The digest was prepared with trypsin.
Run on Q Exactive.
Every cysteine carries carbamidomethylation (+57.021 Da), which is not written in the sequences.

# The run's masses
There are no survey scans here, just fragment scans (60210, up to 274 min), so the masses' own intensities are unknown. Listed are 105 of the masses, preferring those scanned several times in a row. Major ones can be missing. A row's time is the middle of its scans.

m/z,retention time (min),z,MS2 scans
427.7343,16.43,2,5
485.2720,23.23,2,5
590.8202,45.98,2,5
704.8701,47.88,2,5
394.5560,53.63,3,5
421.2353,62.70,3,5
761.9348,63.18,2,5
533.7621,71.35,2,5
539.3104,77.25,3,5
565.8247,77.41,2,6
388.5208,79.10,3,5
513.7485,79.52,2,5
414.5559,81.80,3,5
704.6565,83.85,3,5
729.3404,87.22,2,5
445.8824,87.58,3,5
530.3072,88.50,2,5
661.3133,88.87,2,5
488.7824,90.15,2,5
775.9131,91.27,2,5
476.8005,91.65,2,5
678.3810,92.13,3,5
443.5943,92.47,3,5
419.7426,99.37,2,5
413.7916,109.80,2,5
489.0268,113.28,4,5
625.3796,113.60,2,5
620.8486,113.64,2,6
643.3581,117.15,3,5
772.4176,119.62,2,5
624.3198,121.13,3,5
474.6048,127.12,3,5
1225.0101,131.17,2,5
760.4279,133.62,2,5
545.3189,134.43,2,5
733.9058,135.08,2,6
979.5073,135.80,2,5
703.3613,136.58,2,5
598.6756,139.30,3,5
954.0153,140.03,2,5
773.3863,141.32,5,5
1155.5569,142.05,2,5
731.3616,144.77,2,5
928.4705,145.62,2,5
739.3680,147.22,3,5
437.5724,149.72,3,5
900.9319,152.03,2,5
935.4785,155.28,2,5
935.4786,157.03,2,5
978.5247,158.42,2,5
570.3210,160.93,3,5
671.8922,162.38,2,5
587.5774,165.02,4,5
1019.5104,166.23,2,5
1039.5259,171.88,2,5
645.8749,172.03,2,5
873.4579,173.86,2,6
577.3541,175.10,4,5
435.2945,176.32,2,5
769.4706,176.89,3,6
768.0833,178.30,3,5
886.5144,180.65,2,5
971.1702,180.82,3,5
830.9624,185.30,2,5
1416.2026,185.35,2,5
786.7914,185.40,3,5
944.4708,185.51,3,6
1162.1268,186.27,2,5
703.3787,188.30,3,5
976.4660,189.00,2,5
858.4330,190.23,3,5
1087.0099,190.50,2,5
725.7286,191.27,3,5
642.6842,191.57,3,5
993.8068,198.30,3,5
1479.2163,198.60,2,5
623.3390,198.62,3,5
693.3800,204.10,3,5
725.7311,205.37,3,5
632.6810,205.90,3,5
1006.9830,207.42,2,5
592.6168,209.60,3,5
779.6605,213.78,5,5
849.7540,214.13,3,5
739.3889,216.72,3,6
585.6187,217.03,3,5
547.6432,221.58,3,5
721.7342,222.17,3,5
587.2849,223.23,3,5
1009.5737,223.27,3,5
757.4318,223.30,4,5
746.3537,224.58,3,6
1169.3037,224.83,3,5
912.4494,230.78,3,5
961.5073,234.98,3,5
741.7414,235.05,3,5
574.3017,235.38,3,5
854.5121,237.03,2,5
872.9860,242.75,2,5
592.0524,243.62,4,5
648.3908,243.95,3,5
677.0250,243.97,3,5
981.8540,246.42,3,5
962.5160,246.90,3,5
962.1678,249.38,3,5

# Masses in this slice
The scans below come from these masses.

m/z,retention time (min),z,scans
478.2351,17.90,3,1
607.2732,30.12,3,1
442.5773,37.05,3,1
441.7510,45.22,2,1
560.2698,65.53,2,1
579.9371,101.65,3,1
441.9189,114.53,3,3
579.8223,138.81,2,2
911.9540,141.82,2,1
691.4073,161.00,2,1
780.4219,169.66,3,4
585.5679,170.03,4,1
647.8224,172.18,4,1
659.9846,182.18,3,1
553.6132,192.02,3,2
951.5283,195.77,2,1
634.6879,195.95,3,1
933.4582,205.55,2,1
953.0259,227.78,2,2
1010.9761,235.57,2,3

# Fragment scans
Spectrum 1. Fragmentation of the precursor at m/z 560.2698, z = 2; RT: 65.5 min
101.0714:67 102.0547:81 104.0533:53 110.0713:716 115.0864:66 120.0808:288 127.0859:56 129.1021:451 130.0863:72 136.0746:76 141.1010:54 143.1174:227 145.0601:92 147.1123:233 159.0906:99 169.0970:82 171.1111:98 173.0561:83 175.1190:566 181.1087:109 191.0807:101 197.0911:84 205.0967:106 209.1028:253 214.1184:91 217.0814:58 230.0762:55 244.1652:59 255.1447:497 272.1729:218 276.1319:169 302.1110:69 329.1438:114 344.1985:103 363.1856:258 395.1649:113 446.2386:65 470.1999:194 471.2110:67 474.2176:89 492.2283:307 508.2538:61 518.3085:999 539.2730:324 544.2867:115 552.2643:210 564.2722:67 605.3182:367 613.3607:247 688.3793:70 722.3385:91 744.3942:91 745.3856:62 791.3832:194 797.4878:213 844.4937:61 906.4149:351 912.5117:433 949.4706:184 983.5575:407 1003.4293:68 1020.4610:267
Ranked matches:
1. VNDWIESEK: 0.99
Ion assignments: 102.0547 -> immonium E; 129.1021 -> y1-18; 130.0863 -> y1-17; 147.1123 -> y1; 159.0906 -> immonium W; 197.0911 -> b2-17; 214.1184 -> b2; 329.1438 -> b3; 363.1856 -> y3; 474.2176 -> y4-18; 492.2283 -> y4; 605.3182 -> y5; 791.3832 -> y6; 906.4149 -> y7; 1003.4293 -> y8-17; 1020.4610 -> y8

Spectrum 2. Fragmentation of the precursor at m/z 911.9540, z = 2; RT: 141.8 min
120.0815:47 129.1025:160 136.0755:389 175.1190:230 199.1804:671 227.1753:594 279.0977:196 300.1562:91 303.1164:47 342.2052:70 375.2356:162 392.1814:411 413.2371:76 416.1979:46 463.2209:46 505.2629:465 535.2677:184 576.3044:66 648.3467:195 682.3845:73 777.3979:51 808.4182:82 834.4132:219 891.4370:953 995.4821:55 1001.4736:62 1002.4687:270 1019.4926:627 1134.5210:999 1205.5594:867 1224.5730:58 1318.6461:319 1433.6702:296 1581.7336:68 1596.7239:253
Ranked matches:
1. LIYDLADQGGELCSLR: 0.99
Ion assignments: 136.0755 -> immonium Y; 175.1190 -> y1; 199.1804 -> a2; 227.1753 -> b2; 279.0977 -> internal YD; 300.1562 -> internal DLA; 375.2356 -> y3; 392.1814 -> internal IYD; 463.2209 -> internal YDLA; 505.2629 -> b4; 535.2677 -> y4; 648.3467 -> y5; 777.3979 -> y6; 834.4132 -> y7; 891.4370 -> y8; 1001.4736 -> y9-18; 1002.4687 -> y9-17; 1019.4926 -> y9; 1134.5210 -> y10; 1205.5594 -> y11; 1318.6461 -> y12; 1433.6702 -> y13; 1596.7239 -> y14

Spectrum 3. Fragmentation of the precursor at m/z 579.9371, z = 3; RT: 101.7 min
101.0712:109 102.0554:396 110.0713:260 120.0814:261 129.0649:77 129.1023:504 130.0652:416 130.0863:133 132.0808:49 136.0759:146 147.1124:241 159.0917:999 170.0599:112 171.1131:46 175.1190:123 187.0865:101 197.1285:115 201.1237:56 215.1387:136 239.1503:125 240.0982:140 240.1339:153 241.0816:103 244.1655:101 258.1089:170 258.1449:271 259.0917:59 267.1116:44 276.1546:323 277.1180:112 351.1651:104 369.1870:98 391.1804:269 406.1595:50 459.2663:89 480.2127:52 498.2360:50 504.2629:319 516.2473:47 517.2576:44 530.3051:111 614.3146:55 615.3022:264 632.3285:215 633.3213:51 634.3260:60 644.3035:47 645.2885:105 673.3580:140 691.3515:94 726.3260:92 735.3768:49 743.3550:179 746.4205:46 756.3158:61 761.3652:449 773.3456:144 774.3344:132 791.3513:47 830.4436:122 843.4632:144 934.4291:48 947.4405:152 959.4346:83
Ranked matches:
1. QKFEEEWEQLDEK: 0.99
Ion assignments: 101.0712 -> a1; 102.0554 -> immonium E; 120.0814 -> immonium F; 129.1023 -> y1-18; 130.0863 -> y1-17; 147.1124 -> y1; 159.0917 -> immonium W; 187.0865 -> y3-18^2; 239.1503 -> b2-18; 240.0982 -> internal EQ-18; 240.1339 -> b2-17; 241.0816 -> internal EE-18; 258.1089 -> internal EQ; 258.1449 -> y2-18; 259.0917 -> internal EE; 276.1546 -> y2; 277.1180 -> internal FE; 391.1804 -> y3; 406.1595 -> internal FEE; 480.2127 -> b7-18^2; 504.2629 -> y4; 516.2473 -> b4-17; 614.3146 -> y5-18; 615.3022 -> y5-17; 632.3285 -> y5; 644.3035 -> b5-18; 645.2885 -> b5-17; 743.3550 -> y6-18; 761.3652 -> y6; 773.3456 -> b6-18; 774.3344 -> b6-17; 791.3513 -> b6; 947.4405 -> y7; 959.4346 -> b7-18

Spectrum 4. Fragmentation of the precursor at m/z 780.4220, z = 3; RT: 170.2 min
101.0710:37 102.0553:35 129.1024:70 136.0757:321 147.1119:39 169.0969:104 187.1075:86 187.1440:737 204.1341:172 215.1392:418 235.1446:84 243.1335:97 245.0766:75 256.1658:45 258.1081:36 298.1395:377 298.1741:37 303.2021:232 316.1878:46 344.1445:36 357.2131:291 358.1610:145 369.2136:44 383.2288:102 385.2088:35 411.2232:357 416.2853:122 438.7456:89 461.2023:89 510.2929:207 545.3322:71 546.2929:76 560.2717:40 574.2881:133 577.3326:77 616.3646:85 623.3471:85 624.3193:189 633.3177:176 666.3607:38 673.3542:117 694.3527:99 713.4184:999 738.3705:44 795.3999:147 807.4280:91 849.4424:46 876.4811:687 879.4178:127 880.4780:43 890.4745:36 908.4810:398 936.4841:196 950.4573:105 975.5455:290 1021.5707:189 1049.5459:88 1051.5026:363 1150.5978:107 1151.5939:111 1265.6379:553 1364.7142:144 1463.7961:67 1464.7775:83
Ranked matches:
1. TLTAVHDGILEDVVYPAEIVGK: 0.99
Ion assignments: 102.0553 -> immonium E; 129.1024 -> y1-18; 136.0757 -> immonium Y; 147.1119 -> y1; 169.0969 -> internal PA; 187.1075 -> y2-17; 187.1440 -> a2; 204.1341 -> y2; 215.1392 -> b2; 243.1335 -> internal LE; 245.0766 -> internal ED; 298.1395 -> internal PAE; 298.1741 -> b3-18; 303.2021 -> y3; 316.1878 -> b3; 344.1445 -> internal EDV; 357.2131 -> y7^2; 358.1610 -> internal LED; 369.2136 -> b4-18; 411.2232 -> internal PAEI; 416.2853 -> y4; 438.7456 -> y8^2; 461.2023 -> internal YPAE; 510.2929 -> internal PAEIV; 545.3322 -> y5; 616.3646 -> y6; 623.3471 -> b6; 624.3193 -> b12-18^2; 633.3177 -> b12^2; 713.4184 -> y7; 738.3705 -> b7; 795.3999 -> b8; 876.4811 -> y8; 890.4745 -> b9-18; 908.4810 -> b9; 975.5455 -> y9; 1021.5707 -> b10; 1150.5978 -> b11; 1151.5939 -> b11 13C; 1265.6379 -> b12; 1364.7142 -> b13; 1463.7961 -> b14

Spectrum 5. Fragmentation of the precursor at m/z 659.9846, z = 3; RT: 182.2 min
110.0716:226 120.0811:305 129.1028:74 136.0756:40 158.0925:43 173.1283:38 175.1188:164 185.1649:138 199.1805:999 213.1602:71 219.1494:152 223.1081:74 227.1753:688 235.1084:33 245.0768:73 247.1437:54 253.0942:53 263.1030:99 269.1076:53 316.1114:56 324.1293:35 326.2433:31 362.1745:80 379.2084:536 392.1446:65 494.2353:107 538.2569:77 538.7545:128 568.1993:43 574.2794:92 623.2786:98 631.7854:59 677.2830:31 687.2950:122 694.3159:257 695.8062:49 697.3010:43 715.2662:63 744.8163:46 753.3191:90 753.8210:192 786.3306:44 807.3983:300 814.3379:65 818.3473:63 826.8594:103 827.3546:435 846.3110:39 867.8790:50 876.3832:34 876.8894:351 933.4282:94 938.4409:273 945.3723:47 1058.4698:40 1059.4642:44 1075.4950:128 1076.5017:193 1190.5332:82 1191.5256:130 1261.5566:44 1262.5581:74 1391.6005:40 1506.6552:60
Ranked matches:
1. ILVFDEADHMLAEDGFR: 0.99
Ion assignments: 110.0716 -> immonium H; 120.0811 -> immonium F; 158.0925 -> y1-17; 175.1188 -> y1; 185.1649 -> internal LV-28; 199.1805 -> a2; 213.1602 -> internal LV; 219.1494 -> internal VF-28; 227.1753 -> b2; 235.1084 -> internal FD-28; 245.0768 -> internal DE; 247.1437 -> internal VF; 253.0942 -> internal DH; 263.1030 -> internal FD; 269.1076 -> internal HM; 316.1114 -> internal DEA; 324.1293 -> internal ADH; 326.2433 -> b3; 379.2084 -> y3; 392.1446 -> internal FDE; 494.2353 -> y4; 538.2569 -> y9^2; 623.2786 -> y5; 677.2830 -> y6-17; 687.2950 -> y12-17^2; 694.3159 -> y6; 695.8062 -> y12^2; 753.3191 -> y13^2; 807.3983 -> y7; 818.3473 -> y14-17^2; 826.8594 -> y14^2; 867.8790 -> y15-17^2; 876.3832 -> y15^2; 938.4409 -> y8; 1058.4698 -> y9-17; 1059.4642 -> y9-17 13C; 1075.4950 -> y9; 1190.5332 -> y10; 1261.5566 -> y11

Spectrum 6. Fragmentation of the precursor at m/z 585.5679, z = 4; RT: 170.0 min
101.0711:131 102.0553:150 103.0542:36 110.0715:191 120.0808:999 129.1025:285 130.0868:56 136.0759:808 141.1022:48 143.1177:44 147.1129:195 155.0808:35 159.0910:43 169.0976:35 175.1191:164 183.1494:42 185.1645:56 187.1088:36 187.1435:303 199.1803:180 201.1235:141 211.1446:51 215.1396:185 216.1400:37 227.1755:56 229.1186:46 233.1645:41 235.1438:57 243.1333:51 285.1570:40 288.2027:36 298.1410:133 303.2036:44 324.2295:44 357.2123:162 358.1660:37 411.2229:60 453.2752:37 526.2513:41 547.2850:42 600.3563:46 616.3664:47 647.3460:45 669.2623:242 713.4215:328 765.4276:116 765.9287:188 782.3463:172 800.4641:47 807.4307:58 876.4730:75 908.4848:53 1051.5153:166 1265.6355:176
The same neutral mass as scan 4, at another charge and at about the same time. The peaks in common include that scan's b9, b12, y1, y3, y6, y7, y7^2 and y8.
Ranked matches:
1. TLTAVHDGILEDVVYPAEIVGK: 0.90
Ion assignments: 102.0553 -> immonium E; 110.0715 -> immonium H; 129.1025 -> y1-18; 130.0868 -> y1-17; 136.0759 -> immonium Y; 147.1129 -> y1; 187.1088 -> y2-17; 187.1435 -> a2; 215.1396 -> b2; 298.1410 -> internal PAE; 303.2036 -> y3; 357.2123 -> y7^2; 411.2229 -> internal PAEI; 616.3664 -> y6; 713.4215 -> y7; 876.4730 -> y8; 908.4848 -> b9; 1265.6355 -> b12

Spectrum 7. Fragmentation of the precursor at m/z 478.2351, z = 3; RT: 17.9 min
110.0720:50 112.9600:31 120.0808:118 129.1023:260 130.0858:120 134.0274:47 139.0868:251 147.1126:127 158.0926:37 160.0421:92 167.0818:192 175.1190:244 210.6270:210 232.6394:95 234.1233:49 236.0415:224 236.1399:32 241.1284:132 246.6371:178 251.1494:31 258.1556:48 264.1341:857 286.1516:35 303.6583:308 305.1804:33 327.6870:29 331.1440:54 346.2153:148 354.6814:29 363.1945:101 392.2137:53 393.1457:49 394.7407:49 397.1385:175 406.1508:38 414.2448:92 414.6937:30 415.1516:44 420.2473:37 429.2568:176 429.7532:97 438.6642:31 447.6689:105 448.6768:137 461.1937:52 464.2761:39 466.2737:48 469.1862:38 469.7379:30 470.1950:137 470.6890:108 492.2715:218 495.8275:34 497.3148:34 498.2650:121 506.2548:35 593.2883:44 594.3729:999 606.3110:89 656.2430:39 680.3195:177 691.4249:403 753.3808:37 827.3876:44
Ranked matches:
1. TRPHNFSSNSGTK: 0.99
Ion assignments: 110.0720 -> immonium H; 120.0808 -> immonium F; 129.1023 -> y1-18; 130.0858 -> y1-17; 147.1126 -> y1; 241.1284 -> b2-17; 246.6371 -> b4^2; 258.1556 -> b2; 303.6583 -> b5^2; 305.1804 -> y3; 392.2137 -> y4; 492.2715 -> b4; 506.2548 -> y5; 593.2883 -> y6; 606.3110 -> b5; 680.3195 -> y7; 753.3808 -> b6; 827.3876 -> y8

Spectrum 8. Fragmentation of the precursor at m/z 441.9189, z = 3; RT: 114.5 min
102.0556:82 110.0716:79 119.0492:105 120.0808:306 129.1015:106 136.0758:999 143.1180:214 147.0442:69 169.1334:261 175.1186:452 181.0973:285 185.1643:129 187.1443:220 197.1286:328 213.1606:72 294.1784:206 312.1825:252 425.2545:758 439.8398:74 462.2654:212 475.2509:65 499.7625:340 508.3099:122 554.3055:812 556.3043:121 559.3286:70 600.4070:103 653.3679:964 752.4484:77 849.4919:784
Ranked matches:
1. YPTLPVVELHR: 0.99
Ion assignments: 102.0556 -> immonium E; 110.0716 -> immonium H; 136.0758 -> immonium Y; 169.1334 -> internal PV-28; 175.1186 -> y1; 197.1286 -> internal PV; 312.1825 -> y2; 425.2545 -> y3; 475.2509 -> b4; 508.3099 -> internal PTLPV; 554.3055 -> y4; 653.3679 -> y5; 752.4484 -> y6; 849.4919 -> y7

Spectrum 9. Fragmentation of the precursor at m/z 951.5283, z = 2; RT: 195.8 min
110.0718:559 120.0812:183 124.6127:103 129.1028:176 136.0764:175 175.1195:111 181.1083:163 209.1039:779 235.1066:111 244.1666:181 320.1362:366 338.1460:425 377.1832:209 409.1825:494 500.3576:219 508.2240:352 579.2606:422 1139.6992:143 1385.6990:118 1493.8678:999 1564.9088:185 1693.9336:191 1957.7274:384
Ranked matches:
1. HAEAPQEALQVLDIVLR: 0.90
Ion assignments: 110.0718 -> immonium H; 175.1195 -> y1; 181.1083 -> a2; 209.1039 -> b2; 320.1362 -> b3-18; 338.1460 -> b3; 409.1825 -> b4; 500.3576 -> y4; 1139.6992 -> y10; 1493.8678 -> y13; 1564.9088 -> y14; 1693.9336 -> y15

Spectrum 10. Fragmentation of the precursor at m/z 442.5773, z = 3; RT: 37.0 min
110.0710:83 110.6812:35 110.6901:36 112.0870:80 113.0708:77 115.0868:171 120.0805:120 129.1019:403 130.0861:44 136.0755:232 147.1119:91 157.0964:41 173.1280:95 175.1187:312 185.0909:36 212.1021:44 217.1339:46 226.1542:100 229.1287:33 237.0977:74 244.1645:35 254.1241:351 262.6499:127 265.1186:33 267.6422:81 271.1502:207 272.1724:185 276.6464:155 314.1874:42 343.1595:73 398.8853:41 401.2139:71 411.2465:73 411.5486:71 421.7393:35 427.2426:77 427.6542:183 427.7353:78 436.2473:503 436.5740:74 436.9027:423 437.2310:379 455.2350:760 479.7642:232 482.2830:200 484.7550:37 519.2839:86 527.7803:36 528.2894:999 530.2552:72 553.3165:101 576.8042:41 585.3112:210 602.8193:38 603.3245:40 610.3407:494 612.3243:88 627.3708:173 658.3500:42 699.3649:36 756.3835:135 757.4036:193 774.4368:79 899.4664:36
Ranked matches:
1. NRPSPFGAARPR: 0.99
Ion assignments: 112.0870 -> immonium R-17; 120.0805 -> immonium F; 157.0964 -> internal PS-28; 175.1187 -> y1; 185.0909 -> internal PS; 254.1241 -> b2-17; 267.6422 -> b5-18^2; 271.1502 -> b2; 272.1724 -> y2; 276.6464 -> b5^2; 314.1874 -> y6^2; 411.2465 -> y3-17; 427.2426 -> a4; 427.7353 -> y8-17^2; 436.2473 -> y8^2; 436.5740 -> precursor-18^3; 436.9027 -> precursor-17^3; 455.2350 -> b4; 479.7642 -> y9^2; 482.2830 -> y4-17; 519.2839 -> y10-18^2; 527.7803 -> b10^2; 528.2894 -> y10^2; 553.3165 -> y5-17; 610.3407 -> y6-17; 627.3708 -> y6; 699.3649 -> b6; 756.3835 -> b7; 757.4036 -> y7-17; 774.4368 -> y7

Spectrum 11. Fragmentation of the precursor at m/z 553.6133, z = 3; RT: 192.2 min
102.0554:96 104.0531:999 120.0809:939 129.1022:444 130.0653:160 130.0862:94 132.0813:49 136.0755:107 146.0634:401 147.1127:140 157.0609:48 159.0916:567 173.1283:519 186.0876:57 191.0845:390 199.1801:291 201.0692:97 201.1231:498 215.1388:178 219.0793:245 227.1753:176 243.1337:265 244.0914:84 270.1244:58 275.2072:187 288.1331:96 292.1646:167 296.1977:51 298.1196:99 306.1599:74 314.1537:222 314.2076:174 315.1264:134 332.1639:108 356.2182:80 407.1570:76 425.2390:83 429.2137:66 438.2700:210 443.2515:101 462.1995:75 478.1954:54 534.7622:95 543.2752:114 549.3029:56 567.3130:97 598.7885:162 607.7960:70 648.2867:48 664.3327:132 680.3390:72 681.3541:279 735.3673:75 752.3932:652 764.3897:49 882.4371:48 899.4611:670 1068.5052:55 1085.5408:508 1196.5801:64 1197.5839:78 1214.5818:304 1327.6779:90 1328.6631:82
Ranked matches:
1. MSLLEWFANEYKK: 0.99
Ion assignments: 102.0554 -> immonium E; 104.0531 -> immonium M; 120.0809 -> immonium F; 129.1022 -> y1-18; 130.0862 -> y1-17; 136.0755 -> immonium Y; 147.1127 -> y1; 159.0916 -> immonium W; 173.1283 -> internal SL-28; 186.0876 -> internal AN; 191.0845 -> a2; 199.1801 -> internal LL-28; 201.0692 -> b2-18; 201.1231 -> internal SL; 215.1388 -> internal LE-28; 219.0793 -> b2; 227.1753 -> internal LL; 243.1337 -> internal LE; 244.0914 -> internal NE; 275.2072 -> y2; 292.1646 -> internal YK; 296.1977 -> internal SLL-18; 314.1537 -> b3-18; 314.2076 -> internal SLL; 332.1639 -> b3; 356.2182 -> internal LLE; 407.1570 -> internal NEY; 429.2137 -> internal LEW; 438.2700 -> y3; 443.2515 -> internal SLLE; 462.1995 -> internal FANE; 478.1954 -> internal ANEY; 534.7622 -> y8-17^2; 543.2752 -> y8^2; 549.3029 -> y4-18; 567.3130 -> y4; 598.7885 -> y9-18^2; 607.7960 -> y9^2; 664.3327 -> y10^2; 681.3541 -> y5; 735.3673 -> y6-17; 752.3932 -> y6; 764.3897 -> y12^2; 882.4371 -> y7-17; 899.4611 -> y7; 1068.5052 -> y8-17; 1085.5408 -> y8; 1196.5801 -> y9-18; 1197.5839 -> y9-18 13C; 1214.5818 -> y9; 1327.6779 -> y10

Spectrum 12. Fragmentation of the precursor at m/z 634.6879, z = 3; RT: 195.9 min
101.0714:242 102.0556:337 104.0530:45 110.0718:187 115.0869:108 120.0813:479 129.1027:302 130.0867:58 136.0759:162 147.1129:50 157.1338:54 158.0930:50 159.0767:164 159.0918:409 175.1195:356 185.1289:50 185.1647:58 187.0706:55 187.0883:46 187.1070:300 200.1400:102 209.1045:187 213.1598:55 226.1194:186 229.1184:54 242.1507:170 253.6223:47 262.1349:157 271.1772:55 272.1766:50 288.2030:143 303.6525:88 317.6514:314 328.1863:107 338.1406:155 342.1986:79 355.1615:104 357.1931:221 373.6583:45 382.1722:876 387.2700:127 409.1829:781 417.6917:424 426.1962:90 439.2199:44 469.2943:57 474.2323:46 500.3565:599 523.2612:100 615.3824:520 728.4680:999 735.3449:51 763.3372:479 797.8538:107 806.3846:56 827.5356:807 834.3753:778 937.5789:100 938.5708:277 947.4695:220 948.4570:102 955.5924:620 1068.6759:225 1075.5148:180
The same neutral mass as scan 9, in a different charge state and at about the same time. The peaks in common include that scan's b2, b4, y1 and y4.
Ranked matches:
1. HAEAPQEALQVLDIVLR: 0.99
Ion assignments: 101.0714 -> immonium Q; 102.0556 -> immonium E; 110.0718 -> immonium H; 157.1338 -> internal AL-28; 158.0930 -> y1-17; 175.1195 -> y1; 185.1289 -> internal AL; 185.1647 -> internal VL-28; 209.1045 -> b2; 213.1598 -> internal VL; 226.1194 -> internal PQ; 229.1184 -> internal LD; 242.1507 -> internal LQ; 253.6223 -> b5^2; 271.1772 -> y2-17; 288.2030 -> y2; 317.6514 -> b6^2; 328.1863 -> internal VLD; 355.1615 -> internal PQE; 373.6583 -> b7-17^2; 382.1722 -> b7^2; 387.2700 -> y3; 409.1829 -> b4; 417.6917 -> b8^2; 426.1962 -> internal EAPQ; 469.2943 -> y8-18^2; 474.2323 -> b9^2; 500.3565 -> y4; 615.3824 -> y5; 728.4680 -> y6; 735.3449 -> a7; 763.3372 -> b7; 806.3846 -> a8; 827.5356 -> y7; 834.3753 -> b8; 937.5789 -> y8-18; 938.5708 -> y8-17; 947.4695 -> b9; 955.5924 -> y8; 1068.6759 -> y9; 1075.5148 -> b10

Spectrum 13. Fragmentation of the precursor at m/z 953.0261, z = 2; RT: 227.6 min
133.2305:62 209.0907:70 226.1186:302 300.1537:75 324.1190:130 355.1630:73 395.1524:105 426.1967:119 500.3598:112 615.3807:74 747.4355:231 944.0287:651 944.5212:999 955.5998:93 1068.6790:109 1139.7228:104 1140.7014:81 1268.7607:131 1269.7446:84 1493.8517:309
Ranked matches:
1. HAEAPQEALQVLDIVLR picked at isotope +3: 0.90
Ion assignments: 355.1630 -> internal PQE; 426.1967 -> internal EAPQ; 500.3598 -> y4; 615.3807 -> y5; 747.4355 -> y13^2; 955.5998 -> y8; 1068.6790 -> y9; 1139.7228 -> y10; 1268.7607 -> y11; 1493.8517 -> y13

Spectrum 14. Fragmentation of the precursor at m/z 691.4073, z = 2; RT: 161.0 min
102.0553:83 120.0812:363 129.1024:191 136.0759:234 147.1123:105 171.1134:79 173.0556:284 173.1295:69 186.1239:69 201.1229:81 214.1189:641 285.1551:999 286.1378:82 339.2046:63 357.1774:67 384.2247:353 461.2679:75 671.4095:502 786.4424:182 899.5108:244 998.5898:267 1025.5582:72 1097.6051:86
Ranked matches:
1. (carb)-AVAVVIDPIQSVK: 0.85
Ion assignments: 129.1024 -> y1-18; 147.1123 -> y1; 171.1134 -> internal VA; 186.1239 -> a2; 214.1189 -> b2; 285.1551 -> b3; 339.2046 -> internal PIQ; 384.2247 -> b4; 461.2679 -> y4; 671.4095 -> y6; 786.4424 -> y7; 899.5108 -> y8; 998.5898 -> y9

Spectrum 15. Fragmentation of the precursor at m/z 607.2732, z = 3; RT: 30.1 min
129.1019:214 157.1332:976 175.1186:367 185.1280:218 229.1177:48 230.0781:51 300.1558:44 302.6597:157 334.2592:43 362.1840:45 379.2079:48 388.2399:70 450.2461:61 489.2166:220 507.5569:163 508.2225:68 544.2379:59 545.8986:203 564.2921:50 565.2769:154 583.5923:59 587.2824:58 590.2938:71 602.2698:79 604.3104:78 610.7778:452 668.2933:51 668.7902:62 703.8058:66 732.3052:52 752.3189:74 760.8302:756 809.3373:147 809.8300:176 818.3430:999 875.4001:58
Ranked matches:
1. ALDGGADKDEEDSEGRR: 0.99
Ion assignments: 157.1332 -> a2; 175.1186 -> y1; 185.1280 -> b2; 229.1177 -> internal LD; 230.0781 -> internal DGG; 300.1558 -> b3; 302.6597 -> y5^2; 388.2399 -> y3; 489.2166 -> y8^2; 507.5569 -> y14^3; 545.8986 -> y15^3; 583.5923 -> y16^3; 587.2824 -> y5-17; 602.2698 -> y10-17^2; 604.3104 -> y5; 610.7778 -> y10^2; 668.2933 -> y11^2; 668.7902 -> y11^2 13C; 703.8058 -> y12^2; 752.3189 -> y14-17^2; 760.8302 -> y14^2; 809.3373 -> y15-18^2; 809.8300 -> y15-17^2; 818.3430 -> y15^2

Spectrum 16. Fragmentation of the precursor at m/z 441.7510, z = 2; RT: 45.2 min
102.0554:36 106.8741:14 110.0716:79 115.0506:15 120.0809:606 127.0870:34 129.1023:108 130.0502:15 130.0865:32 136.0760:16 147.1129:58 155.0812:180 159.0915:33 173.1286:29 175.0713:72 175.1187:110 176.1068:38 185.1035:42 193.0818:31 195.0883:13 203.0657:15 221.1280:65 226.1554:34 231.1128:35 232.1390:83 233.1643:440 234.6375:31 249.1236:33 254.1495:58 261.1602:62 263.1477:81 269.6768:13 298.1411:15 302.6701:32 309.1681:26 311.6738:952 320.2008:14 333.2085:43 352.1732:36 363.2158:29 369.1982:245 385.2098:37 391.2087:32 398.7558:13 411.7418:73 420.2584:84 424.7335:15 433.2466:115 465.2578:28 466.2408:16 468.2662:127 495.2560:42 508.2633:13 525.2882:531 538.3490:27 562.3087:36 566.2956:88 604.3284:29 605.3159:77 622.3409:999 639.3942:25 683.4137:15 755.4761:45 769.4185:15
Ranked matches:
1. LFPGVHGR: 0.99
Ion assignments: 110.0716 -> immonium H; 120.0809 -> immonium F; 127.0870 -> internal PG-28; 155.0812 -> internal PG; 175.1187 -> y1; 195.0883 -> internal HG; 232.1390 -> y2; 233.1643 -> a2; 234.6375 -> y4^2; 254.1495 -> internal PGV; 261.1602 -> b2; 263.1477 -> y5^2; 311.6738 -> y6^2; 352.1732 -> y3-17; 369.1982 -> y3; 385.2098 -> y7^2; 391.2087 -> internal PGVH; 468.2662 -> y4; 508.2633 -> y5-17; 525.2882 -> y5; 605.3159 -> y6-17; 622.3409 -> y6

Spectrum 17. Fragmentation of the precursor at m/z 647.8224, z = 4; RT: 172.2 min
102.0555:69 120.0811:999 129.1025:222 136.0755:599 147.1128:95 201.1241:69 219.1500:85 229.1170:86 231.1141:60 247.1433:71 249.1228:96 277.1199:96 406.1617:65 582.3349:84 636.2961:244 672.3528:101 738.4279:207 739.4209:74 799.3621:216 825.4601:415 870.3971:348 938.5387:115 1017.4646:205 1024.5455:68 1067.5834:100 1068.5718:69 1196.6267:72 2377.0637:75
Ranked matches:
1. KETGGYYAFVEFEELSGVHNALK: 0.99
Ion assignments: 102.0555 -> immonium E; 120.0811 -> immonium F; 129.1025 -> y1-18; 136.0755 -> immonium Y; 147.1128 -> y1; 201.1241 -> internal LS; 219.1500 -> internal FV-28; 229.1170 -> internal VE; 247.1433 -> internal FV; 249.1228 -> internal EF-28; 277.1199 -> internal EF; 406.1617 -> internal EFE; 582.3349 -> y5; 636.2961 -> b6; 672.3528 -> y12^2; 738.4279 -> y7; 799.3621 -> b7; 825.4601 -> y8; 870.3971 -> b8; 938.5387 -> y9; 1017.4646 -> b9; 1067.5834 -> y10; 1196.6267 -> y11

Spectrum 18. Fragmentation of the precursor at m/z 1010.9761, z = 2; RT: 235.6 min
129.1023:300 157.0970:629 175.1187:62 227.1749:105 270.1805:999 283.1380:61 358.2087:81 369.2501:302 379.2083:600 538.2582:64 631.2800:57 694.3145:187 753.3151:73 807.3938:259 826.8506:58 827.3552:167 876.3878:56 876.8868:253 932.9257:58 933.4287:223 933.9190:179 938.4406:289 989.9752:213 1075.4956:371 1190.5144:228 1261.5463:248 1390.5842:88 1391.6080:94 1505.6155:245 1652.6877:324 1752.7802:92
Relative to scan 5, the neutral mass is about 43.01 Da heavier. Recurring here: that scan's y8, y9, y9^2, y10, y11, y13^2, y14^2 and y15^2. Shifted by that mass: scan 5's b2 to 270.1805, b3 to 369.2501.
Ranked matches:
1. (carb)-ILVFDEADHMLAEDGFR: 0.90
Ion assignments: 129.1023 -> a1; 157.0970 -> b1; 175.1187 -> y1; 270.1805 -> b2; 369.2501 -> b3; 379.2083 -> y3; 538.2582 -> y9^2; 631.2800 -> y11^2; 694.3145 -> y6; 753.3151 -> y13^2; 807.3938 -> y7; 826.8506 -> y14^2; 876.3878 -> y15^2; 932.9257 -> y16^2; 938.4406 -> y8; 1075.4956 -> y9; 1190.5144 -> y10; 1261.5463 -> y11; 1390.5842 -> y12; 1505.6155 -> y13; 1652.6877 -> y14

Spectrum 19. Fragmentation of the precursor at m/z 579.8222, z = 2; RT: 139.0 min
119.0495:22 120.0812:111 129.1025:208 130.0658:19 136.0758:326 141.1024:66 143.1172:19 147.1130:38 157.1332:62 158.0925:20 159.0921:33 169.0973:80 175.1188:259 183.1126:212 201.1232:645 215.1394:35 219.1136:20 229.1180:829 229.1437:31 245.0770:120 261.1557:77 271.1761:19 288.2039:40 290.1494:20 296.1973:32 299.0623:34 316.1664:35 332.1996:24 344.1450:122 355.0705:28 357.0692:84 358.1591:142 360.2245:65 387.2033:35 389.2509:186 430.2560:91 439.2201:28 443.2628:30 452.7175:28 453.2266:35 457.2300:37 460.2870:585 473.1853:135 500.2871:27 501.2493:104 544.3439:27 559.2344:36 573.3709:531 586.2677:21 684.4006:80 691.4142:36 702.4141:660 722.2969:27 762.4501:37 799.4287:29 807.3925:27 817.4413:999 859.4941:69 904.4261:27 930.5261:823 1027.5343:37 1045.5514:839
Ranked matches: unassigned

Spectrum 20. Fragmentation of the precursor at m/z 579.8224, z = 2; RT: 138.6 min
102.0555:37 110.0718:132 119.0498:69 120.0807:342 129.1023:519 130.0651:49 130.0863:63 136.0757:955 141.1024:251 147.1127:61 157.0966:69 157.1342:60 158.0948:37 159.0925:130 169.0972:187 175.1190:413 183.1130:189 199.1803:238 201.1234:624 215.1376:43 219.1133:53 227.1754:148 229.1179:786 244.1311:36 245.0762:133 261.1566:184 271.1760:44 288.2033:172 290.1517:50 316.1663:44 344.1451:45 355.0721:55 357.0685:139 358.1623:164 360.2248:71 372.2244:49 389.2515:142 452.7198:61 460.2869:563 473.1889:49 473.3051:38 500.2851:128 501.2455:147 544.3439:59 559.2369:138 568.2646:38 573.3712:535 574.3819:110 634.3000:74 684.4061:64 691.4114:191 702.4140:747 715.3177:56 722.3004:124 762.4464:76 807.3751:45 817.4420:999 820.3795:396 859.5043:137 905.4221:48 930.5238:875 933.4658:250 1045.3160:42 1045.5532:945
Ranked matches: unassigned

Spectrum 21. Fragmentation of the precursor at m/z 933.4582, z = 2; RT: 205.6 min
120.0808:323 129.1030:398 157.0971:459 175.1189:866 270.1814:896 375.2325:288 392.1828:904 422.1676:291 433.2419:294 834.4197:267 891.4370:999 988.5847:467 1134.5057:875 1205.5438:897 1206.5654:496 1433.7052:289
Relative to scan 2, the neutral mass is about 43.01 Da heavier. The peaks in common include that scan's y1, y3, y7, y8, y10 and y11. Shifted by that mass: scan 2's b2 to 270.1814.
Ranked matches:
1. (carb)-LIYDLADQGGELCSLR: 0.85
Ion assignments: 129.1030 -> a1; 157.0971 -> b1; 175.1189 -> y1; 270.1814 -> b2; 375.2325 -> y3; 392.1828 -> internal IYD; 433.2419 -> b3; 834.4197 -> y7; 891.4370 -> y8; 1134.5057 -> y10; 1205.5438 -> y11

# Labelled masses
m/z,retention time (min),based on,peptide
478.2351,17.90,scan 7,TRPHNFSSNSGTK
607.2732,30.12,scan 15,ALDGGADKDEEDSEGRR
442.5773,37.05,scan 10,NRPSPFGAARPR
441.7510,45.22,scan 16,LFPGVHGR
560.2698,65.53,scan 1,VNDWIESEK
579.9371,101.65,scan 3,QKFEEEWEQLDEK
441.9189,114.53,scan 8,YPTLPVVELHR
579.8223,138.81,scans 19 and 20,no label
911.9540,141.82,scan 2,LIYDLADQGGELCSLR
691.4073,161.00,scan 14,(carb)-AVAVVIDPIQSVK
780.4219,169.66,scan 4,TLTAVHDGILEDVVYPAEIVGK
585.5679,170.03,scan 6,TLTAVHDGILEDVVYPAEIVGK
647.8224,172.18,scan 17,KETGGYYAFVEFEELSGVHNALK
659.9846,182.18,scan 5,ILVFDEADHMLAEDGFR
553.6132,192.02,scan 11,MSLLEWFANEYKK
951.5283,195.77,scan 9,HAEAPQEALQVLDIVLR
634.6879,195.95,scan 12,HAEAPQEALQVLDIVLR
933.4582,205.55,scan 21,(carb)-LIYDLADQGGELCSLR
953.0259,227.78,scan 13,HAEAPQEALQVLDIVLR picked at isotope +3
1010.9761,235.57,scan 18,(carb)-ILVFDEADHMLAEDGFR